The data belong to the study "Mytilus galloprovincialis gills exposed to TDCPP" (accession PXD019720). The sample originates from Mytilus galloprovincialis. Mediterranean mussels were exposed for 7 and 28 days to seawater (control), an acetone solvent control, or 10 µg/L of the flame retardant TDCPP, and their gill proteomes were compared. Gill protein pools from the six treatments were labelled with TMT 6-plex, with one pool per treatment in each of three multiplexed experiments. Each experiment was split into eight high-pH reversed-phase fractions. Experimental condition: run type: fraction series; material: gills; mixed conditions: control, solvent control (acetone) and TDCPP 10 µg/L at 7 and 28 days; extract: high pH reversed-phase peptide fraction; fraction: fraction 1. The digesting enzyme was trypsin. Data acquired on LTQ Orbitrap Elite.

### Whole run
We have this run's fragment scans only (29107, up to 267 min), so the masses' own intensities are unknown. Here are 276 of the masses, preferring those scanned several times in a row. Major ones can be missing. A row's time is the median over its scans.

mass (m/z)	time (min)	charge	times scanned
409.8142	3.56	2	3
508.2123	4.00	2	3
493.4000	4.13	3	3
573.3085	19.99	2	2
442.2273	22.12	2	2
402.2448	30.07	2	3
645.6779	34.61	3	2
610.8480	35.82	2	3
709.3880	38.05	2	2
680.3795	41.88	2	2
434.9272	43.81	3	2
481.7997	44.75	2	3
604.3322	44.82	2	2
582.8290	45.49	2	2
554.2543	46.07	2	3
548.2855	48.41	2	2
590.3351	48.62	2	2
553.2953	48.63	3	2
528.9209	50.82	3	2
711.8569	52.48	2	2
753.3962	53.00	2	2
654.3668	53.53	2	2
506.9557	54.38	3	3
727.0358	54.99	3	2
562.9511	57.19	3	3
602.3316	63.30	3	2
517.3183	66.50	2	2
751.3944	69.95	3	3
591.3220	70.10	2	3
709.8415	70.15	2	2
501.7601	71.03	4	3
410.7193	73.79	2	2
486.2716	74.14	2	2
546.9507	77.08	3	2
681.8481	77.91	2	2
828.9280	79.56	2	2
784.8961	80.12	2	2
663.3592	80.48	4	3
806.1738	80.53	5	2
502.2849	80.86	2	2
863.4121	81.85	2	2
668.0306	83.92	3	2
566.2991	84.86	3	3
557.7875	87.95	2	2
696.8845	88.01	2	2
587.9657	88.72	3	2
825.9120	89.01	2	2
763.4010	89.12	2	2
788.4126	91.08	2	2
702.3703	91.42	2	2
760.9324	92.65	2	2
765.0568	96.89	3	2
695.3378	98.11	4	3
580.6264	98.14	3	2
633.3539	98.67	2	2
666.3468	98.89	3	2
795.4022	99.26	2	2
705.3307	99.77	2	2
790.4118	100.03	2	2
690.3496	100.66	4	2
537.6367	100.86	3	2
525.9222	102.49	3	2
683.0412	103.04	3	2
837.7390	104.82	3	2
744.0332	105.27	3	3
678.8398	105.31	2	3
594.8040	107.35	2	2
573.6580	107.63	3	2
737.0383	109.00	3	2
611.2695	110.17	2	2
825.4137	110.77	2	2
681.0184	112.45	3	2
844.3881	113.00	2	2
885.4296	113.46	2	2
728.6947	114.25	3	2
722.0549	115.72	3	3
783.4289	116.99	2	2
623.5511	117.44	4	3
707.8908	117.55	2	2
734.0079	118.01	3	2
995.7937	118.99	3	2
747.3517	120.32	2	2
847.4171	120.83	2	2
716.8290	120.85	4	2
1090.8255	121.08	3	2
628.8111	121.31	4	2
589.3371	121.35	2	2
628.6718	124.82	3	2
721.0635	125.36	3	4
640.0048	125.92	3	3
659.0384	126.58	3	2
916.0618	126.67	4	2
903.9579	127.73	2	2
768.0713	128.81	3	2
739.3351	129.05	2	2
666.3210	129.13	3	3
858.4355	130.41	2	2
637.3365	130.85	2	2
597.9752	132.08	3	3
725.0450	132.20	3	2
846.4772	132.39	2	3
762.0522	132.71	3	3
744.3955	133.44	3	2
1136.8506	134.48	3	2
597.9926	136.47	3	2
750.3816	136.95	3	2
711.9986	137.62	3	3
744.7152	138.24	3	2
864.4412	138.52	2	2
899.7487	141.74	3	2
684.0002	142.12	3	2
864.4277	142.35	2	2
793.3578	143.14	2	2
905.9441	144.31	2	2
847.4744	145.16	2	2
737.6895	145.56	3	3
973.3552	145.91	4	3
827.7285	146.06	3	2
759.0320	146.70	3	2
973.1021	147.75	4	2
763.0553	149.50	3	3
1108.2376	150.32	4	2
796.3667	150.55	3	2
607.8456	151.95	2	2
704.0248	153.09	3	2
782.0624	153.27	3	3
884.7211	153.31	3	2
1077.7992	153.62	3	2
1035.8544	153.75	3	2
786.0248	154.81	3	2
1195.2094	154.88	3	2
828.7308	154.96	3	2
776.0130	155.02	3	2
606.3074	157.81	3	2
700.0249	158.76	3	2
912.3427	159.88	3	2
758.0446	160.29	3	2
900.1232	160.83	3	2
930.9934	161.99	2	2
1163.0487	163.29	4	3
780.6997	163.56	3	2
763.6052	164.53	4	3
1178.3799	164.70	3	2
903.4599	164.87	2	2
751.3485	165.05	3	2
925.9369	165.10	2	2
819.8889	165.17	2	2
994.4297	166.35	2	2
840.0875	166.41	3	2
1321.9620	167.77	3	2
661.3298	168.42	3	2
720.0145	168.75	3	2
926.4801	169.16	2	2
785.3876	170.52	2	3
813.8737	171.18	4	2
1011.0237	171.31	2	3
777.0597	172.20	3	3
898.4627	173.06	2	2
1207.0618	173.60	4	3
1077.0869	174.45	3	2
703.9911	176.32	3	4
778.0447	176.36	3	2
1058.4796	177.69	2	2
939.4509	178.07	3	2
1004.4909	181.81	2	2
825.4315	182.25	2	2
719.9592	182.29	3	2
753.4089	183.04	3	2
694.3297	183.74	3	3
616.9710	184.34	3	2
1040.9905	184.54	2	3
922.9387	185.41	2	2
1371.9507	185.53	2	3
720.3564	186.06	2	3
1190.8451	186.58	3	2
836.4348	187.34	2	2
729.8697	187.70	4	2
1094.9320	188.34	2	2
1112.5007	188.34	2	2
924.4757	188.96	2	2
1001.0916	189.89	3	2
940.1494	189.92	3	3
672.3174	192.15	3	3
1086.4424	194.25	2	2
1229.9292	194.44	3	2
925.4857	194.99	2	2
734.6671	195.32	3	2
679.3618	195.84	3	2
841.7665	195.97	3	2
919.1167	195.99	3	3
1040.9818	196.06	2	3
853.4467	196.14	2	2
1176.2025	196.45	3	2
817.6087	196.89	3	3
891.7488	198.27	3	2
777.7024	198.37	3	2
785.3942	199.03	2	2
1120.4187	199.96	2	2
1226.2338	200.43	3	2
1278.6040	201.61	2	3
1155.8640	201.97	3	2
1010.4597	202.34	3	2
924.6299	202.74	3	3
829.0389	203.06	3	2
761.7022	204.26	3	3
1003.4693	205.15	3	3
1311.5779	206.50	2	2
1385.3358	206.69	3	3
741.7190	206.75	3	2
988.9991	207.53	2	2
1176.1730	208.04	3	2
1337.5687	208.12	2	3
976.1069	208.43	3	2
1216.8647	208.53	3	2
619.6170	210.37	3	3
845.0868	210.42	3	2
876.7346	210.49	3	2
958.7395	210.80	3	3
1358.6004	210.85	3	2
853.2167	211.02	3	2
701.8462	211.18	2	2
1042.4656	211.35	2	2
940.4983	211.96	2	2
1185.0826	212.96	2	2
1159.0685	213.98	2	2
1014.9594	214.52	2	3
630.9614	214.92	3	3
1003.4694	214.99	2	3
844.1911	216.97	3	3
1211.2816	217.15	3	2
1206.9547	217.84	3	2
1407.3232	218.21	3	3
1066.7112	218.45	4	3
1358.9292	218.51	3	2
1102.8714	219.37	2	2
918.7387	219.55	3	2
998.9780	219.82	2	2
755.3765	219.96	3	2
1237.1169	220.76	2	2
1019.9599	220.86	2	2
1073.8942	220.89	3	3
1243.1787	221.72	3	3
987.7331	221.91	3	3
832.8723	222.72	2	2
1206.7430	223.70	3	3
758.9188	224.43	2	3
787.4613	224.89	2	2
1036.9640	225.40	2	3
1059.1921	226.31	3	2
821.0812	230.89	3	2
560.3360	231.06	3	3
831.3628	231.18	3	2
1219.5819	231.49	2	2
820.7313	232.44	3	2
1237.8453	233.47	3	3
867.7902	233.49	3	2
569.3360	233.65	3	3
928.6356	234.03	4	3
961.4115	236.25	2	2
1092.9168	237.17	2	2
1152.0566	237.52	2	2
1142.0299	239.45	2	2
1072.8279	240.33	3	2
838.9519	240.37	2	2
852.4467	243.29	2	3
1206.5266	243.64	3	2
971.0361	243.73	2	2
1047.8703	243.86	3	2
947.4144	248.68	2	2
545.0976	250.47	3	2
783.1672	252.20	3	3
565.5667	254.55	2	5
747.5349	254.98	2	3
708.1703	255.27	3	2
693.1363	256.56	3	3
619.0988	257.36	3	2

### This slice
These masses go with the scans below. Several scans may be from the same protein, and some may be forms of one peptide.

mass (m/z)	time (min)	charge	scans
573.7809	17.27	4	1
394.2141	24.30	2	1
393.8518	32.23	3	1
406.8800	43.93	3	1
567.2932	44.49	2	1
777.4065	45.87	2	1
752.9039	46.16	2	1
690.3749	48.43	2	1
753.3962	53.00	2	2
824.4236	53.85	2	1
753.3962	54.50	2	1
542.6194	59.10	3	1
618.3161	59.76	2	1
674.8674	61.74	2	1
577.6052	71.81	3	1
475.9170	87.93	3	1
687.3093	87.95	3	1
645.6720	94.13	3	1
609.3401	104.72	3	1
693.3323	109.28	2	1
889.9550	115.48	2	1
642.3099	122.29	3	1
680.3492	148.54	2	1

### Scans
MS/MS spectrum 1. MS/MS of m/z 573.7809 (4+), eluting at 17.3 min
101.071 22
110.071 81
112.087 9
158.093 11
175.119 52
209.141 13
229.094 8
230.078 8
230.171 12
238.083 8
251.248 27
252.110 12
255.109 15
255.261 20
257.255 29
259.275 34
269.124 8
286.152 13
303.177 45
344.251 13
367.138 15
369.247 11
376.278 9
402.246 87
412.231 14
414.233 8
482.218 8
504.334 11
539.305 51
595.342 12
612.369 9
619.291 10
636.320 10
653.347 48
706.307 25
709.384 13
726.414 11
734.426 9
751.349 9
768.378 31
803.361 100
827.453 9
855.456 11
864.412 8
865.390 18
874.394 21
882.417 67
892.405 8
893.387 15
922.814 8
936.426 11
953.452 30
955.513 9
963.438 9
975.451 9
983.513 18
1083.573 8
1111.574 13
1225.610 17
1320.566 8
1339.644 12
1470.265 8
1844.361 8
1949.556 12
Proposed peptide: [+229.1629]-RPENEQQNNANDNHVQR (secure, 99%)
Protein: F-box protein 20 (MGAL_10B076727, A0A8B6EA03)
Fragment ions: y1 = 175.119, y2 = 303.177, y3 = 402.246, y4 = 539.305, y5 = 653.347, y6 = 768.378, y7 = 882.417, y8 = 953.452, b3 = 612.369, b4 = 726.414, b5 = 855.456, b6 = 983.513, b7 = 1111.574, b8 = 1225.610, b9 = 1339.644, y1-NH3 = 158.093, y2-NH3 = 286.152, y5-NH3 = 636.320, y6-NH3 = 751.349, y7-H2O = 864.412, y7-NH3 = 865.390, y8-NH3 = 936.426, b3-NH3 = 595.342, b4-NH3 = 709.384, a5 = 827.453, a6 = 955.513, a7 = 1083.573, int. NN = 229.094, int. ND = 230.078, int. NH = 252.110, int. DNH = 367.138, imm(Q) = 101.071, imm(H) = 110.071, imm(R-NH3) = 112.087, tag ion = 230.171

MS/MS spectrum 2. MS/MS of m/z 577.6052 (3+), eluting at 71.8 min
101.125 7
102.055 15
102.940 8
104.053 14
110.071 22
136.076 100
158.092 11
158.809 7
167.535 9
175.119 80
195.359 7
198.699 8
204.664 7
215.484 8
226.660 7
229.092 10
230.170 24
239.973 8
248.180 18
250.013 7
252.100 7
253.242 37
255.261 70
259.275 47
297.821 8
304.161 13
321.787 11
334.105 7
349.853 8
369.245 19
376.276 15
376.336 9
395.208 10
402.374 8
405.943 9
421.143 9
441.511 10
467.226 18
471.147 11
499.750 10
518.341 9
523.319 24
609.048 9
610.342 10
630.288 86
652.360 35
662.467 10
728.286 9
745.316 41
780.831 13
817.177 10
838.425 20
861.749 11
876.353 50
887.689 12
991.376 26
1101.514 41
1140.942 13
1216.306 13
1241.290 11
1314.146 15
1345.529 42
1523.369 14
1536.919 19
Proposed peptide: [+229.1629]-RPGEADMDYYER (secure, 99%)
Protein: Protein FAM221A (MGAL_10B027611, A0A8B6C4A0)
Fragment ions: y1 = 175.119, y2 = 304.161, y3 = 467.226, y4 = 630.288, y5 = 745.316, y6 = 876.353, y7 = 991.376, y11 = 1345.529, b8 = 1101.514, y1-NH3 = 158.092, y5-NH3 = 728.286, b3-NH3 = 523.319, b4-NH3 = 652.360, b6-NH3 = 838.425, imm(E) = 102.055, imm(M) = 104.053, imm(Y) = 136.076, tag ion = 230.170

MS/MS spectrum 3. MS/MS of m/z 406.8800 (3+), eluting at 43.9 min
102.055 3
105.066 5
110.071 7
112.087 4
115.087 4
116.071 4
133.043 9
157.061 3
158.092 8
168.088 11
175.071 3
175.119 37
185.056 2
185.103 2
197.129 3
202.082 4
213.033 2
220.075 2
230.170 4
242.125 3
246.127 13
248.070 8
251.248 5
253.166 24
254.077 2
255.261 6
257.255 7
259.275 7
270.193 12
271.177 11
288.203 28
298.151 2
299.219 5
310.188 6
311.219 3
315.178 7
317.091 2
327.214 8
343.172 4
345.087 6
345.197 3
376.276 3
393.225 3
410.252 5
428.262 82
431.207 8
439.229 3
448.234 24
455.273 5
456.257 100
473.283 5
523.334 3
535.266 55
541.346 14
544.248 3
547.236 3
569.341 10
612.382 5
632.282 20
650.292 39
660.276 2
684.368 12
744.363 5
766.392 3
Proposed peptide: LRGEIDSC[+57.0215]LR (secure, 99%)
Protein: Tektin (MGAL_10B037938, A0A8B6HQ37)
Fragment ions: y1 = 175.119, y2 = 288.203, y3 = 448.234, y4 = 535.266, y5 = 650.292, b2 = 270.193, b3 = 327.214, b4 = 456.257, b5 = 569.341, b6 = 684.368, y1-NH3 = 158.092, y2-NH3 = 271.177, y3-NH3 = 431.207, y5-H2O = 632.282, b2-NH3 = 253.166, b3-NH3 = 310.188, b4-NH3 = 439.229, a3 = 299.219, a4 = 428.262, a5 = 541.346, int. SC[+57.0215]-CO = 220.075, int. SC[+57.0215] = 248.070, int. RGE = 343.172, imm(E) = 102.055, imm(R-NH3) = 112.087, imm(C(cam)) = 133.043

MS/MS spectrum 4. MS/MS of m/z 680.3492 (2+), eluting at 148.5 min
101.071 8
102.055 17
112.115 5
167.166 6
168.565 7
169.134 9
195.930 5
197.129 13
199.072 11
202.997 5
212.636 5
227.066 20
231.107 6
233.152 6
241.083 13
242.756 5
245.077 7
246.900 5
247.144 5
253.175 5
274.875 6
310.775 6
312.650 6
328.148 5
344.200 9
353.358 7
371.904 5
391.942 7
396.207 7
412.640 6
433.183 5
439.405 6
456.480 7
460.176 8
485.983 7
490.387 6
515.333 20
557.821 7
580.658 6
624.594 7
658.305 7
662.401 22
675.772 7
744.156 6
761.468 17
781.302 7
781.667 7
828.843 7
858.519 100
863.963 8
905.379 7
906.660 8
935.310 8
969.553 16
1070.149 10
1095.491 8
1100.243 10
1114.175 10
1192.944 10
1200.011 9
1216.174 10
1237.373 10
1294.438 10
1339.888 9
Proposed peptide: [+42.0106]-SEDQPVFVQLR (probable, 90%)
Protein: PDZ domain-containing protein (MGAL_10B078394, A0A8B6H060)
Fragment ions: y4 = 515.333, y5 = 662.401, y6 = 761.468, y7 = 858.519, y8-NH3 = 969.553, b2-H2O = 241.083, a1 = 102.055, imm(Q) = 101.071

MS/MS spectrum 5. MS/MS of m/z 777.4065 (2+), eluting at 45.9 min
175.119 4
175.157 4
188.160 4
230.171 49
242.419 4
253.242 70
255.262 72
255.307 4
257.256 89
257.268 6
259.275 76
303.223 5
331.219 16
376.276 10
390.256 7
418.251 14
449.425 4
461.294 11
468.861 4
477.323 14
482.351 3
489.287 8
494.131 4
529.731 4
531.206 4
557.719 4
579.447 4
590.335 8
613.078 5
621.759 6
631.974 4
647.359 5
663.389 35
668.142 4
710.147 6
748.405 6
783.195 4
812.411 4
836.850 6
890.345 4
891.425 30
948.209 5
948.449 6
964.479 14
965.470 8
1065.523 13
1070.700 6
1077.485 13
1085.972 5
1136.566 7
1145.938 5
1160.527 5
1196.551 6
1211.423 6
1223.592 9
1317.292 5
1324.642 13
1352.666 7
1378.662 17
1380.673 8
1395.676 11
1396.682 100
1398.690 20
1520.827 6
Proposed peptide: [+229.1629]-TSATGEDGETK[+229.1629] (secure, 99%)
Protein: Leucine-rich repeat-containing protein 16 (MGAL_10B003826, A0A8B6BI20)
Fragment ions: y1 = 376.276, y2 = 477.323, y4 = 663.389, y7 = 964.479, y8 = 1065.523, y9 = 1136.566, y10 = 1223.592, b1 = 331.219, b2 = 418.251, b3 = 489.287, b4 = 590.335, b5 = 647.359, b7 = 891.425, b8 = 948.449, b9 = 1077.485, b10-H2O = 1160.527, a1 = 303.223, a2 = 390.256, a3 = 461.294, tag ion = 230.171

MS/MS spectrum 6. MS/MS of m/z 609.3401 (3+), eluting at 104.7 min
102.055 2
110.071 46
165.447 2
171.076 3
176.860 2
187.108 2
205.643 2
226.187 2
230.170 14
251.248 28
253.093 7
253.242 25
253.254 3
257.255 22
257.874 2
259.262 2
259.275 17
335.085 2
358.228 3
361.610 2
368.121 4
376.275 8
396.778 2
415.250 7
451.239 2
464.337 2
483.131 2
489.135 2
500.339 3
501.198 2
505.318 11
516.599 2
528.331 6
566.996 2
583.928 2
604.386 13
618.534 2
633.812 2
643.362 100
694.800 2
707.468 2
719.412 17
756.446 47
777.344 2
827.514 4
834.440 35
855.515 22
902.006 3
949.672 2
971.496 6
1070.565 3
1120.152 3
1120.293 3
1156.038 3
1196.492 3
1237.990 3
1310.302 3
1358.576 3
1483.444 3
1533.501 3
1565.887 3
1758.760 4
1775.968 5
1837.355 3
Proposed peptide: [+229.1629]-QGIDLVHDDVEK[+229.1629] (secure, 99%)
Protein: Tektin (MGAL_10B037938, A0A8B6HQ37)
Fragment ions: y1 = 376.275, y2 = 505.318, y3 = 604.386, y4 = 719.412, y5 = 834.440, y6 = 971.496, y7 = 1070.565, b1 = 358.228, b2 = 415.250, b3 = 528.331, b4 = 643.362, b5 = 756.446, b6 = 855.515, a3 = 500.339, a6 = 827.514, int. HD = 253.093, int. HDD = 368.121, imm(E) = 102.055, imm(H) = 110.071, tag ion = 230.170

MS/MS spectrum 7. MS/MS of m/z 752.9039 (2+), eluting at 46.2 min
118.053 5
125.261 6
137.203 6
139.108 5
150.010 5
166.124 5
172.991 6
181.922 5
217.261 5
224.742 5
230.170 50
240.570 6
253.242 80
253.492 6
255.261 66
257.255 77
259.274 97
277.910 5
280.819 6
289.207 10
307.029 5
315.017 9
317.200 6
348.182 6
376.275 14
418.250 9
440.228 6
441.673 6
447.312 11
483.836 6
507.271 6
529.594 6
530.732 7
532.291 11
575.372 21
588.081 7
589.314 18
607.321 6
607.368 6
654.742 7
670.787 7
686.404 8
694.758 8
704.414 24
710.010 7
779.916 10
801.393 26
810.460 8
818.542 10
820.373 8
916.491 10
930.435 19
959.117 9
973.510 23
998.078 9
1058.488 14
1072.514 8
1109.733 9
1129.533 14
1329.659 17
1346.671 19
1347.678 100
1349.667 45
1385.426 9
Proposed peptide: [+229.1629]-STNGPDEGAAK[+229.1629] (secure, 99%)
Protein: Chromobox protein 1 (MGAL_10B053858, A0A8B6FQN7)
Fragment ions: y1 = 376.275, y2 = 447.312, y4 = 575.372, y5 = 704.414, y7 = 916.491, y8 = 973.510, b1 = 317.200, b2 = 418.250, b3 = 532.291, b4 = 589.314, b6 = 801.393, b7 = 930.435, b9 = 1058.488, b10 = 1129.533, y5-H2O = 686.404, a1 = 289.207, tag ion = 230.170

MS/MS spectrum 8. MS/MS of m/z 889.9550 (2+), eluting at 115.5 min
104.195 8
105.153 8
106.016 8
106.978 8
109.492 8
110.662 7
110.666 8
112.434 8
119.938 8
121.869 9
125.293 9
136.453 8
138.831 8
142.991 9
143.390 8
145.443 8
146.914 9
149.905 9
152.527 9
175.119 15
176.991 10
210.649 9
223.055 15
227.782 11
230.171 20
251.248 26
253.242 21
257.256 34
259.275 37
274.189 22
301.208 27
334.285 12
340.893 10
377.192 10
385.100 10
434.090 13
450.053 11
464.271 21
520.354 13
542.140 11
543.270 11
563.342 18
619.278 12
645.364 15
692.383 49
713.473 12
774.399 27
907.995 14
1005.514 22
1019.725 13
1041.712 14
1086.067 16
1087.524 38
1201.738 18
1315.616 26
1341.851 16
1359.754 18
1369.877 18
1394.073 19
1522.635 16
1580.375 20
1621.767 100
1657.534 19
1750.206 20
Proposed peptide: [+229.1629]-AYVEPTDEELEVR (secure, 99%)
Protein: AP-3 complex subunit delta (MGAL_10B013723, A0A8B6GT04)
Fragment ions: y1 = 175.119, y2 = 274.189, y5 = 645.364, y6 = 774.399, y9 = 1087.524, b1 = 301.208, b2 = 464.271, b3 = 563.342, b4 = 692.383, b7 = 1005.514, tag ion = 230.171

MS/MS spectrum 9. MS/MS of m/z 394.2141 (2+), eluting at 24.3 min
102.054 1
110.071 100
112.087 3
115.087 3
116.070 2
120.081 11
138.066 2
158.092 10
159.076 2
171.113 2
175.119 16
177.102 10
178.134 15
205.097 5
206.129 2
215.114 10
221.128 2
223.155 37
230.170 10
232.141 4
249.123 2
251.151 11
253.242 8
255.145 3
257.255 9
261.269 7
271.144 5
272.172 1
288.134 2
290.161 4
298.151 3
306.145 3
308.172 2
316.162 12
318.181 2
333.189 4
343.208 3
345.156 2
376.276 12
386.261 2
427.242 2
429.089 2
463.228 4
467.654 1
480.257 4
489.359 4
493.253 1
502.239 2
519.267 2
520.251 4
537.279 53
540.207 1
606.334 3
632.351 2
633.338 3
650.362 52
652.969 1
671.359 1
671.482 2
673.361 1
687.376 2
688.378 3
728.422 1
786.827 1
Proposed peptide: HLGFTGR (secure, 99%)
Protein: Tektin (MGAL_10B037938, A0A8B6HQ37)
Fragment ions: y1 = 175.119, y2 = 232.141, y3 = 333.189, y4 = 480.257, y5 = 537.279, y6 = 650.362, b2 = 251.151, b3 = 308.172, y1-NH3 = 158.092, y2-NH3 = 215.114, y3-NH3 = 316.162, y4-NH3 = 463.228, y5-H2O = 519.267, y5-NH3 = 520.251, y6-H2O = 632.351, y6-NH3 = 633.338, b3-H2O = 290.161, b6-H2O++ = 298.151, a2 = 223.155, int. TG = 159.076, int. LG = 171.113, int. GF-CO = 177.102, int. GF = 205.097, int. FT-CO = 221.128, int. FT = 249.123, int. GFT-H2O = 288.134, int. GFT = 306.145, int. LGF = 318.181, imm(H) = 110.071, imm(R-NH3) = 112.087, imm(F) = 120.081

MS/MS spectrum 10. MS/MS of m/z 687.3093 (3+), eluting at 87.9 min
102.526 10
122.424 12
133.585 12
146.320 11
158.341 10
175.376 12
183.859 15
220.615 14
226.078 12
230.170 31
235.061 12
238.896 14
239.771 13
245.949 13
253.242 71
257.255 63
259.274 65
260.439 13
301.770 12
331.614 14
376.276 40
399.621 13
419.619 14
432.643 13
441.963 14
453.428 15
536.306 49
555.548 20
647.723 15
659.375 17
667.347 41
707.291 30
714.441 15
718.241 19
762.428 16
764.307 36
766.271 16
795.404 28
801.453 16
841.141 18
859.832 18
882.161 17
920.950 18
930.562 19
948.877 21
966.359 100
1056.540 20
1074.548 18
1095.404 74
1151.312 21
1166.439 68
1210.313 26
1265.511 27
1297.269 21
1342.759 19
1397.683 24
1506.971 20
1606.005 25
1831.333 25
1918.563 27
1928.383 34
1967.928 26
Proposed peptide: [+229.1629]-DC[+57.0215]SDGSDEAVQMC[+57.0215]K[+229.1629] (secure, 99%)
Protein: Uncharacterized protein (MGAL_10B023534, A0A8B6C995)
Fragment ions: y1 = 376.276, y2 = 536.306, y3 = 667.347, y4 = 795.404, b4 = 707.291, b5 = 764.307, b7 = 966.359, b8 = 1095.404, b9 = 1166.439, b10 = 1265.511, tag ion = 230.170

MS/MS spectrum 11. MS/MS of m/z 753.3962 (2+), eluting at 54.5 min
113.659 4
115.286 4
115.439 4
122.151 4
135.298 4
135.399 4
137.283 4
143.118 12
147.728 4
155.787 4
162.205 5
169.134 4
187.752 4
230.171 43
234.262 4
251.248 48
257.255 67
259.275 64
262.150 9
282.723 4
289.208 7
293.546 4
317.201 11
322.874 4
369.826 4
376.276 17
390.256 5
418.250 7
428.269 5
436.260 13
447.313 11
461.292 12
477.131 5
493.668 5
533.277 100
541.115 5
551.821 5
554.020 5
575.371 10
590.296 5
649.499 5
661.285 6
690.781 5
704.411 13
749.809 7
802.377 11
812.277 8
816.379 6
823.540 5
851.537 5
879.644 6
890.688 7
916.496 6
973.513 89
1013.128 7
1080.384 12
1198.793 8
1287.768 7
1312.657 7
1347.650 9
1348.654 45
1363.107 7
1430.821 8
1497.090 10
Against scan 7, this peptide measures about 0.98 Da heavier. The peaks in common include that scan's b1, b2, y1, y2, y4, y5, y7 and y8. Shifted by that mass: scan 7's b3 to 533.277, b4 to 590.296, b6 to 802.377.
Proposed peptide: [+229.1629]-STN[+0.9840]GPDEGAAK[+229.1629] (secure, 99%)
Protein: Chromobox protein 1 (MGAL_10B053858, A0A8B6FQN7)
Fragment ions: y1 = 376.276, y2 = 447.313, y4 = 575.371, y5 = 704.411, y7 = 916.496, y8 = 973.513, b1 = 317.201, b2 = 418.250, b3 = 533.277, b4 = 590.296, b6 = 802.377, a1 = 289.208, a2 = 390.256, tag ion = 230.171

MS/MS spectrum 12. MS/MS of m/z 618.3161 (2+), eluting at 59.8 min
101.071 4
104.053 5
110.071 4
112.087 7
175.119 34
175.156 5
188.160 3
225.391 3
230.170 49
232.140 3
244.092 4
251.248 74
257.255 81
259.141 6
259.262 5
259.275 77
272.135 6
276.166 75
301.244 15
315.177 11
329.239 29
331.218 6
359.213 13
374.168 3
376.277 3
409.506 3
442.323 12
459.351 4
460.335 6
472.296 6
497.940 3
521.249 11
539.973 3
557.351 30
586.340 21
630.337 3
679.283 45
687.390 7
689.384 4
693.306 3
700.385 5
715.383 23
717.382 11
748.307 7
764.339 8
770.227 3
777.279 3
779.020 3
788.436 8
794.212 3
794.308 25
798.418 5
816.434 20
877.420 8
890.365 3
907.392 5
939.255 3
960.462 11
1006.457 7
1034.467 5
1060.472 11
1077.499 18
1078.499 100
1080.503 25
Proposed peptide: [+229.1629]-ELNETMNR (secure, 99%)
Protein: Vacuolar protein sorting-associated protein 28 homolog (MGAL_10B022490, A0A8B6CDX0)
Fragment ions: y1 = 175.119, y4 = 521.249, y6 = 764.339, y7 = 877.420, b1 = 359.213, b2 = 472.296, b3 = 586.340, b4 = 715.383, b5 = 816.434, y2-NH3 = 272.135, b5-H2O = 798.418, a1 = 331.218, a4 = 687.390, a5 = 788.436, imm(M) = 104.053, imm(R-NH3) = 112.087, tag ion = 230.170

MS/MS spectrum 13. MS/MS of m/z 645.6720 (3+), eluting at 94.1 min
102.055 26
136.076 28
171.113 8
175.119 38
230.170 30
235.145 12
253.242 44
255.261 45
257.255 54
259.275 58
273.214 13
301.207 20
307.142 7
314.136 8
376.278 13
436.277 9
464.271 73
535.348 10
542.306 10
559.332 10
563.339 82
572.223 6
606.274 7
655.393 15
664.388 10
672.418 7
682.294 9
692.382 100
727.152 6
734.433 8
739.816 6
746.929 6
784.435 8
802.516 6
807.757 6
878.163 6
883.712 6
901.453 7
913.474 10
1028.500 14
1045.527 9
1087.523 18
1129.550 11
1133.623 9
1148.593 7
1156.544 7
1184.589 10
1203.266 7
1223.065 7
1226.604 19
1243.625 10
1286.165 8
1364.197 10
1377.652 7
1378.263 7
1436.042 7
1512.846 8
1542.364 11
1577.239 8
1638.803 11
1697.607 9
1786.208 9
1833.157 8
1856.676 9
Relative to scan 8, the neutral mass is about 156.10 Da heavier. The peaks in common include scan 8's b1, b2, b3, b4 and y1. Moved by the same mass: scan 8's y9 to 1243.625 (y10 here).
Proposed peptide: [+229.1629]-AYVEPTDEELEVRR (secure, 99%)
Protein: AP-3 complex subunit delta (MGAL_10B013723, A0A8B6GT04)
Fragment ions: y1 = 175.119, y4 = 559.332, y5 = 672.418, y8 = 1045.527, y10 = 1243.625, b1 = 301.207, b2 = 464.271, b3 = 563.339, b4 = 692.382, y4-NH3 = 542.306, y5-NH3 = 655.393, y6-NH3 = 784.435, y7-NH3 = 913.474, y8-NH3 = 1028.500, y9-NH3 = 1129.550, y10-NH3 = 1226.604, a1 = 273.214, a2 = 436.277, a3 = 535.348, a4 = 664.388, int. PTD = 314.136, int. PTDEE = 572.223, imm(E) = 102.055, imm(Y) = 136.076, tag ion = 230.170

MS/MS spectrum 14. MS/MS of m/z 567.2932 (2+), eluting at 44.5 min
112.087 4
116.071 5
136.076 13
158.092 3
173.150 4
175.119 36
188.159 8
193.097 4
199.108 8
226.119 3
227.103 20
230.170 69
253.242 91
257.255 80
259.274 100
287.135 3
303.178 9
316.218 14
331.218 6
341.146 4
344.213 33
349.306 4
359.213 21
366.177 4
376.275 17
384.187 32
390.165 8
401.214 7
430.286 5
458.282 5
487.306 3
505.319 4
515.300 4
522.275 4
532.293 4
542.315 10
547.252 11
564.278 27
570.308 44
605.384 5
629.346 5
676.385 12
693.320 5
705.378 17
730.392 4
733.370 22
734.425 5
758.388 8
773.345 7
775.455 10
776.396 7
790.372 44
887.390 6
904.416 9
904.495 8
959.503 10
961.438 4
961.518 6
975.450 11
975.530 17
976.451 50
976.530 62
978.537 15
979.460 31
Proposed peptide: [+229.1629]-NPEYPER (secure, 98%)
Protein: Dynein axonemal intermediate chain 4 (MGAL_10B011448, A0A8B6H5P5)
Fragment ions: y1 = 175.119, y3 = 401.214, y4 = 564.278, y5 = 693.320, y6 = 790.372, b1 = 344.213, b3 = 570.308, b4 = 733.370, y1-NH3 = 158.092, y2-NH3 = 287.135, y3-NH3 = 384.187, y4-NH3 = 547.252, y6-NH3 = 773.345, a1 = 316.218, a3 = 542.315, a4 = 705.378, int. PEY = 390.165, imm(R-NH3) = 112.087, imm(Y) = 136.076, tag ion = 230.170

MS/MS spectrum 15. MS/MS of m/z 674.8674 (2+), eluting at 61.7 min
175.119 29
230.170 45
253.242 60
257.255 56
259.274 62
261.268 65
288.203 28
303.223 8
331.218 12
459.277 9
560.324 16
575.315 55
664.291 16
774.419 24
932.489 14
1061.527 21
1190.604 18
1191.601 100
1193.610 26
Proposed peptide: [+229.1629]-TQTVDGTEIR (secure, 99%)
Protein: Ciliogenesis-associated TTC17-interacting protein (MGAL_10B050850, A0A8B6ELN6)
Fragment ions: y1 = 175.119, y2 = 288.203, y5 = 575.315, b1 = 331.218, b2 = 459.277, b3 = 560.324, b5 = 774.419, b7 = 932.489, b8 = 1061.527, a1 = 303.223, tag ion = 230.170

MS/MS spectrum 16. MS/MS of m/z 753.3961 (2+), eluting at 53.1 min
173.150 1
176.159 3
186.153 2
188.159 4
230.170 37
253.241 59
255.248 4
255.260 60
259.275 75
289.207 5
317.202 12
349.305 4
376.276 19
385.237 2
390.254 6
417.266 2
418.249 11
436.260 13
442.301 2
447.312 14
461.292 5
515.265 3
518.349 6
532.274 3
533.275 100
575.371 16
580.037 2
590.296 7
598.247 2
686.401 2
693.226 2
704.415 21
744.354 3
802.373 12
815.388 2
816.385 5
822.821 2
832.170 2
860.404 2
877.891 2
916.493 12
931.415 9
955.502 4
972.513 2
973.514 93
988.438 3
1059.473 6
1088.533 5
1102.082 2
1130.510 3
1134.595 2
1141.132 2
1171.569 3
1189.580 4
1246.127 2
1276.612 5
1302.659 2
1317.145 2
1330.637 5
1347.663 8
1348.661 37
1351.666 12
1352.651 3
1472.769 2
Same precursor as scan 11. The peaks in common include scan 11's b4, b6, y1, y2, y4, y5, y7 and y8.
Proposed peptide: [+229.1629]-STN[+0.9840]GPDEGAAK[+229.1629] (secure, 99%)
Protein: Chromobox protein 1 (MGAL_10B053858, A0A8B6FQN7)
Fragment ions: y1 = 376.276, y2 = 447.312, y3 = 518.349, y4 = 575.371, y5 = 704.415, y7 = 916.493, y8 = 973.514, y9 = 1088.533, y10 = 1189.580, b1 = 317.202, b2 = 418.249, b3 = 533.275, b4 = 590.296, b6 = 802.373, b7 = 931.415, b8 = 988.438, b9 = 1059.473, b10 = 1130.510, y5-H2O = 686.401, y8-H2O = 955.502, y10-H2O = 1171.569, b3-H2O = 515.265, a1 = 289.207, a2 = 390.254, tag ion = 230.170

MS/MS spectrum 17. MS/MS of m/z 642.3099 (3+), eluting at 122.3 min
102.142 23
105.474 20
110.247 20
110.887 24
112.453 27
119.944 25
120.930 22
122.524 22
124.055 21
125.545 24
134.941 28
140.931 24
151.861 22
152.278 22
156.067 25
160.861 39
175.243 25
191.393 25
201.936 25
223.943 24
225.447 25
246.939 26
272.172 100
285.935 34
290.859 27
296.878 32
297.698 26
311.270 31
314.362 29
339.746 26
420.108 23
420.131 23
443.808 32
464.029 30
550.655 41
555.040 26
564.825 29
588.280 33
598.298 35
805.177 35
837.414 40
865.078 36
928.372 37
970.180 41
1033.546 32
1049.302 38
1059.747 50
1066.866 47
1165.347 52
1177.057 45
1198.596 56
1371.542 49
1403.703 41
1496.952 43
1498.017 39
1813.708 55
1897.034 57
Proposed peptide: not identified

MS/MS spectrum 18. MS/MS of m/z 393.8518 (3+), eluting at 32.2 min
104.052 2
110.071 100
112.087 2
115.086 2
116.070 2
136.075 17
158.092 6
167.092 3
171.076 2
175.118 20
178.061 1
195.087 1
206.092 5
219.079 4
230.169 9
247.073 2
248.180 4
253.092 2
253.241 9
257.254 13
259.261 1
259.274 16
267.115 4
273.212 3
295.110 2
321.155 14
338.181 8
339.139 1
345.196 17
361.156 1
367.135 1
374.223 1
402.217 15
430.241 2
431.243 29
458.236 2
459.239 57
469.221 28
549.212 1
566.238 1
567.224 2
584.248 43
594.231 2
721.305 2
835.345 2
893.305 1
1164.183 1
Proposed peptide: [+229.1629]-N[+0.9840]GGHDMYR (secure, 99%)
Protein: Uncharacterized protein (MGAL_10B030133, A0A8B6GHG6)
Fragment ions: y1 = 175.118, y2 = 338.181, y3 = 469.221, y4 = 584.248, y5 = 721.305, y5++ = 361.156, y7 = 835.345, b1 = 345.196, b2 = 402.217, b3 = 459.239, y1-NH3 = 158.092, y2-NH3 = 321.155, y4-H2O = 566.238, y4-NH3 = 567.224, a2 = 374.223, a3 = 431.243, int. GH-CO = 167.092, int. GH = 195.087, int. DM-CO = 219.079, int. DM = 247.073, int. HD = 253.092, int. MY-CO = 267.115, int. MY = 295.110, int. GGHD = 367.135, imm(M) = 104.052, imm(H) = 110.071, imm(R-NH3) = 112.087, imm(Y) = 136.075, tag ion = 230.169

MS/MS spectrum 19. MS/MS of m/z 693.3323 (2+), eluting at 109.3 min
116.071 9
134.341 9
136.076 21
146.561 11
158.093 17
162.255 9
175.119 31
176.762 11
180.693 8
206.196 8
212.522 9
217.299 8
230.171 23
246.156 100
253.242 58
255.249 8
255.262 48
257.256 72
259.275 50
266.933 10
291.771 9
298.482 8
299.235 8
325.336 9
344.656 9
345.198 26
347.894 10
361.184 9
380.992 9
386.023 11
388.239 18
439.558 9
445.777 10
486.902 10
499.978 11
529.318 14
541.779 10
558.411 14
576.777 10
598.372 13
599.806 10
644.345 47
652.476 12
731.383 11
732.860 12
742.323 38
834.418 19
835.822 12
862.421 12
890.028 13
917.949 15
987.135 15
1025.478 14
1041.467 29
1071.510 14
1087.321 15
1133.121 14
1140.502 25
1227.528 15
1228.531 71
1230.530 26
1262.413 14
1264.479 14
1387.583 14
Proposed peptide: [+229.1629]-DALDSMYDAR (secure, 99%)
Protein: Dynein heavy chain, axonemal (MGAL_10B002493, A0A8B6FN07)
Fragment ions: y1 = 175.119, y2 = 246.156, y3 = 361.184, y6 = 742.323, y9 = 1041.467, b1 = 345.198, b3 = 529.318, b4 = 644.345, b5 = 731.383, b6 = 862.421, b7 = 1025.478, b8 = 1140.502, y1-NH3 = 158.093, a2 = 388.239, a6 = 834.418, imm(Y) = 136.076, tag ion = 230.171

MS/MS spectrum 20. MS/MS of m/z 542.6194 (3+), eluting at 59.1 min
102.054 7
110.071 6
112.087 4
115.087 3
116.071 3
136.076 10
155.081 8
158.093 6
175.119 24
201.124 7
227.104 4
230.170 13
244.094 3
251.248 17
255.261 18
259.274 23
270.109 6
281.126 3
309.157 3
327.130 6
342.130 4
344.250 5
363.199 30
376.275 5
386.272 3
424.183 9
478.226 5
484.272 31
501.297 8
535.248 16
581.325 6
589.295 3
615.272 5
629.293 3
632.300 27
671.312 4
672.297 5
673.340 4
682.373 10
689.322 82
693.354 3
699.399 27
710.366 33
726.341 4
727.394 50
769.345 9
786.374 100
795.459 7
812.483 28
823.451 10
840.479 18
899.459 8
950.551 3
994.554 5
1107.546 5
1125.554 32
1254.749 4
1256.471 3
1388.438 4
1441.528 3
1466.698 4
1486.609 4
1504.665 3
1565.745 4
Proposed peptide: [+229.1629]-RDPELPGPGDSTR (secure, 99%)
Protein: Hydrocephalus-inducing protein (MGAL_10B001157, A0A8B6GDL3)
Fragment ions: y1 = 175.119, y3 = 363.199, y4 = 478.226, y5 = 535.248, y6 = 632.300, y7 = 689.322, y8 = 786.374, y9 = 899.459, y11 = 1125.554, b1 = 386.272, b2 = 501.297, b4 = 727.394, b5 = 840.479, b7 = 994.554, y1-NH3 = 158.093, y6-NH3 = 615.272, y7-H2O = 671.312, y7-NH3 = 672.297, y8-NH3 = 769.345, y11-H2O = 1107.546, b2-NH3 = 484.272, b3-NH3 = 581.325, b4-NH3 = 710.366, b5-NH3 = 823.451, a4 = 699.399, a5 = 812.483, int. PG = 155.081, int. PE = 227.104, int. PGD = 270.109, int. PGPG = 309.157, int. GPGD = 327.130, int. DPE = 342.130, int. PGPGD = 424.183, imm(E) = 102.054, imm(R-NH3) = 112.087, tag ion = 230.170

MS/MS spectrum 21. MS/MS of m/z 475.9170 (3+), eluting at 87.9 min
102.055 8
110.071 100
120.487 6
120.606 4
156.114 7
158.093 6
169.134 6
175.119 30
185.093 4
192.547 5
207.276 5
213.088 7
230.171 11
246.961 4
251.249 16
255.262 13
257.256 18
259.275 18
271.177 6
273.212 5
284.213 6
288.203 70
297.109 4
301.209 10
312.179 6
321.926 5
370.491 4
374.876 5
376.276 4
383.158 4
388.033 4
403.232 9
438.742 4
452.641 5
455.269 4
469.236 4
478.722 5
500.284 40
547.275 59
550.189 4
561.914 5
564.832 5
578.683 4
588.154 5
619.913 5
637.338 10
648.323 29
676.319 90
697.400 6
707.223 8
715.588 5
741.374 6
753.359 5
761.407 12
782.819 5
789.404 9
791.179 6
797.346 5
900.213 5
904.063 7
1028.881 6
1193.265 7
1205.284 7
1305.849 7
Proposed peptide: [+229.1629]-AMDEIHPDLR (secure, 99%)
Protein: Vacuolar protein sorting-associated protein 28 homolog (MGAL_10B022490, A0A8B6CDX0)
Fragment ions: y1 = 175.119, y2 = 288.203, y3 = 403.232, y4 = 500.284, y5 = 637.338, b1 = 301.209, b3 = 547.275, b4 = 676.319, b5 = 789.404, y1-NH3 = 158.093, y2-NH3 = 271.177, a1 = 273.212, a4 = 648.323, a5 = 761.407, int. PD-CO = 185.093, int. PD = 213.088, imm(E) = 102.055, imm(H) = 110.071, tag ion = 230.171

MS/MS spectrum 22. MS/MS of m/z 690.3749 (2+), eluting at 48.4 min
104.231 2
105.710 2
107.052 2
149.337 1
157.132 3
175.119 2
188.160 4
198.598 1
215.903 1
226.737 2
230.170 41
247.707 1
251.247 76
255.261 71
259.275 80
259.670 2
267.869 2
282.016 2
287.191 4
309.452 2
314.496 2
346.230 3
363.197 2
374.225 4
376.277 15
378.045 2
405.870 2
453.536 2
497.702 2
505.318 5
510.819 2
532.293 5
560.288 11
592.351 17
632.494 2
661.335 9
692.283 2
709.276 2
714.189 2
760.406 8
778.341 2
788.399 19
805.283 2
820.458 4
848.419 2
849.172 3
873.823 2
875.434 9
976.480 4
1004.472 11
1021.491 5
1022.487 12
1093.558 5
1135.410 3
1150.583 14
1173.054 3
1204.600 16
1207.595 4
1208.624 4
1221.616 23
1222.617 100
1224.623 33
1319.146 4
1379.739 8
Proposed peptide: [+229.1629]-GSGEEVSEK[+229.1629] (secure, 98%)
Protein: Dynein axonemal intermediate chain 4 (MGAL_10B011448, A0A8B6H5P5)
Fragment ions: y1 = 376.277, y2 = 505.318, y3 = 592.351, y5 = 820.458, y8 = 1093.558, b1 = 287.191, b2 = 374.225, b4 = 560.288, b6 = 788.399, b7 = 875.434, b8 = 1004.472, a2 = 346.230, a4 = 532.293, a6 = 760.406, a8 = 976.480, prec = 1379.739, tag ion = 230.170

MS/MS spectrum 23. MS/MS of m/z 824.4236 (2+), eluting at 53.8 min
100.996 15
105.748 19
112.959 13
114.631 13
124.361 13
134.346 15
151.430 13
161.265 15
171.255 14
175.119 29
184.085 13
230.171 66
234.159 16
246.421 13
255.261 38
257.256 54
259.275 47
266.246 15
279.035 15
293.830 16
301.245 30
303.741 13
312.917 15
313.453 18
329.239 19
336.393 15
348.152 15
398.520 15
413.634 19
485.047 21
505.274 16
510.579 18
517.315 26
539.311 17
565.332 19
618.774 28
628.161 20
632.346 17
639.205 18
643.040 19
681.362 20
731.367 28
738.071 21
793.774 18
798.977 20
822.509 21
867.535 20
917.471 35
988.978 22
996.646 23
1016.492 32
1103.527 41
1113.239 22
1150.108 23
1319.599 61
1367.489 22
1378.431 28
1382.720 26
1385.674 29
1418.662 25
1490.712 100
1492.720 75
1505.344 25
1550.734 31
Proposed peptide: [+229.1629]-VSESPSTPETTQR (secure, 99%)
Protein: F-box protein 20 (MGAL_10B076727, A0A8B6EA03)
Fragment ions: y1 = 175.119, y4 = 505.274, y6 = 731.367, y9 = 1016.492, y10 = 1103.527, y12 = 1319.599, b1 = 329.239, b4 = 632.346, b7 = 917.471, a1 = 301.245, a3 = 517.315, tag ion = 230.171

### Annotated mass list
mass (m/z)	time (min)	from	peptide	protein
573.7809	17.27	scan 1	[+229.1629]-RPENEQQNNANDNHVQR	F-box protein 20 (A0A8B6EA03)
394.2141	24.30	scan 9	HLGFTGR	Tektin (A0A8B6HQ37)
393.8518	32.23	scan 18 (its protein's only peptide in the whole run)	[+229.1629]-N[+0.9840]GGHDMYR	Uncharacterized protein (A0A8B6GHG6) (rests on one peptide)
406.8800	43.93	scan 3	LRGEIDSC[+57.0215]LR	Tektin (A0A8B6HQ37)
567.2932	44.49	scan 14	[+229.1629]-NPEYPER	Dynein axonemal intermediate chain 4 (A0A8B6H5P5)
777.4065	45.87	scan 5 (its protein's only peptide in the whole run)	[+229.1629]-TSATGEDGETK[+229.1629]	Leucine-rich repeat-containing protein 16 (A0A8B6BI20) (rests on one peptide)
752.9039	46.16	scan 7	[+229.1629]-STNGPDEGAAK[+229.1629]	Chromobox protein 1 (A0A8B6FQN7)
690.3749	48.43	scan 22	[+229.1629]-GSGEEVSEK[+229.1629]	Dynein axonemal intermediate chain 4 (A0A8B6H5P5)
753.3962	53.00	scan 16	[+229.1629]-STN[+0.9840]GPDEGAAK[+229.1629]	Chromobox protein 1 (A0A8B6FQN7)
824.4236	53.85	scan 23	[+229.1629]-VSESPSTPETTQR	F-box protein 20 (A0A8B6EA03)
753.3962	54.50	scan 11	[+229.1629]-STN[+0.9840]GPDEGAAK[+229.1629]	Chromobox protein 1 (A0A8B6FQN7)
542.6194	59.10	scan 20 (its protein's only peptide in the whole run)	[+229.1629]-RDPELPGPGDSTR	Hydrocephalus-inducing protein (A0A8B6GDL3) (rests on one peptide)
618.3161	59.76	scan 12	[+229.1629]-ELNETMNR	Vacuolar protein sorting-associated protein 28 homolog (A0A8B6CDX0)
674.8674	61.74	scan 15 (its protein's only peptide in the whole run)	[+229.1629]-TQTVDGTEIR	Ciliogenesis-associated TTC17-interacting protein (A0A8B6ELN6) (rests on one peptide)
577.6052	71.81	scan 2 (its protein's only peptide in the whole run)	[+229.1629]-RPGEADMDYYER	Protein FAM221A (A0A8B6C4A0) (rests on one peptide)
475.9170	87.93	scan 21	[+229.1629]-AMDEIHPDLR	Vacuolar protein sorting-associated protein 28 homolog (A0A8B6CDX0)
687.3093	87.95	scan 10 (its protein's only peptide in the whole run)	[+229.1629]-DC[+57.0215]SDGSDEAVQMC[+57.0215]K[+229.1629]	Uncharacterized protein (A0A8B6C995) (rests on one peptide)
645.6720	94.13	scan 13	[+229.1629]-AYVEPTDEELEVRR	AP-3 complex subunit delta (A0A8B6GT04)
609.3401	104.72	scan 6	[+229.1629]-QGIDLVHDDVEK[+229.1629]	Tektin (A0A8B6HQ37)
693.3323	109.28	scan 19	[+229.1629]-DALDSMYDAR	Dynein heavy chain, axonemal (A0A8B6FN07)
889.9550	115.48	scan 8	[+229.1629]-AYVEPTDEELEVR	AP-3 complex subunit delta (A0A8B6GT04)
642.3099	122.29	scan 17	not assigned	-
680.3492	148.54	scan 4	[+42.0106]-SEDQPVFVQLR	PDZ domain-containing protein (A0A8B6H060)

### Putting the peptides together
- Scans 1 and 23: 2 peptides of F-box protein 20 (MGAL_10B076727, A0A8B6EA03). These scans cover residues 273-285 and 843-859 of its 1061 residues.
- Scans 3, 6 and 9: 3 peptides of Tektin (MGAL_10B037938, A0A8B6HQ37). These scans cover residues 60-66, 200-211 and 315-324 of its 489 residues.
- Scans 8 and 13: 2 peptides of AP-3 complex subunit delta (MGAL_10B013723, A0A8B6GT04). These scans cover residues 665-678 of its 1240 residues.
- Scans 12 and 21: 2 peptides of Vacuolar protein sorting-associated protein 28 homolog (MGAL_10B022490, A0A8B6CDX0). These scans cover residues 145-162 of its 275 residues.
- Scans 14 and 22: 2 peptides of Dynein axonemal intermediate chain 4 (MGAL_10B011448, A0A8B6H5P5). These scans cover residues 480-486 and 542-550 of its 756 residues.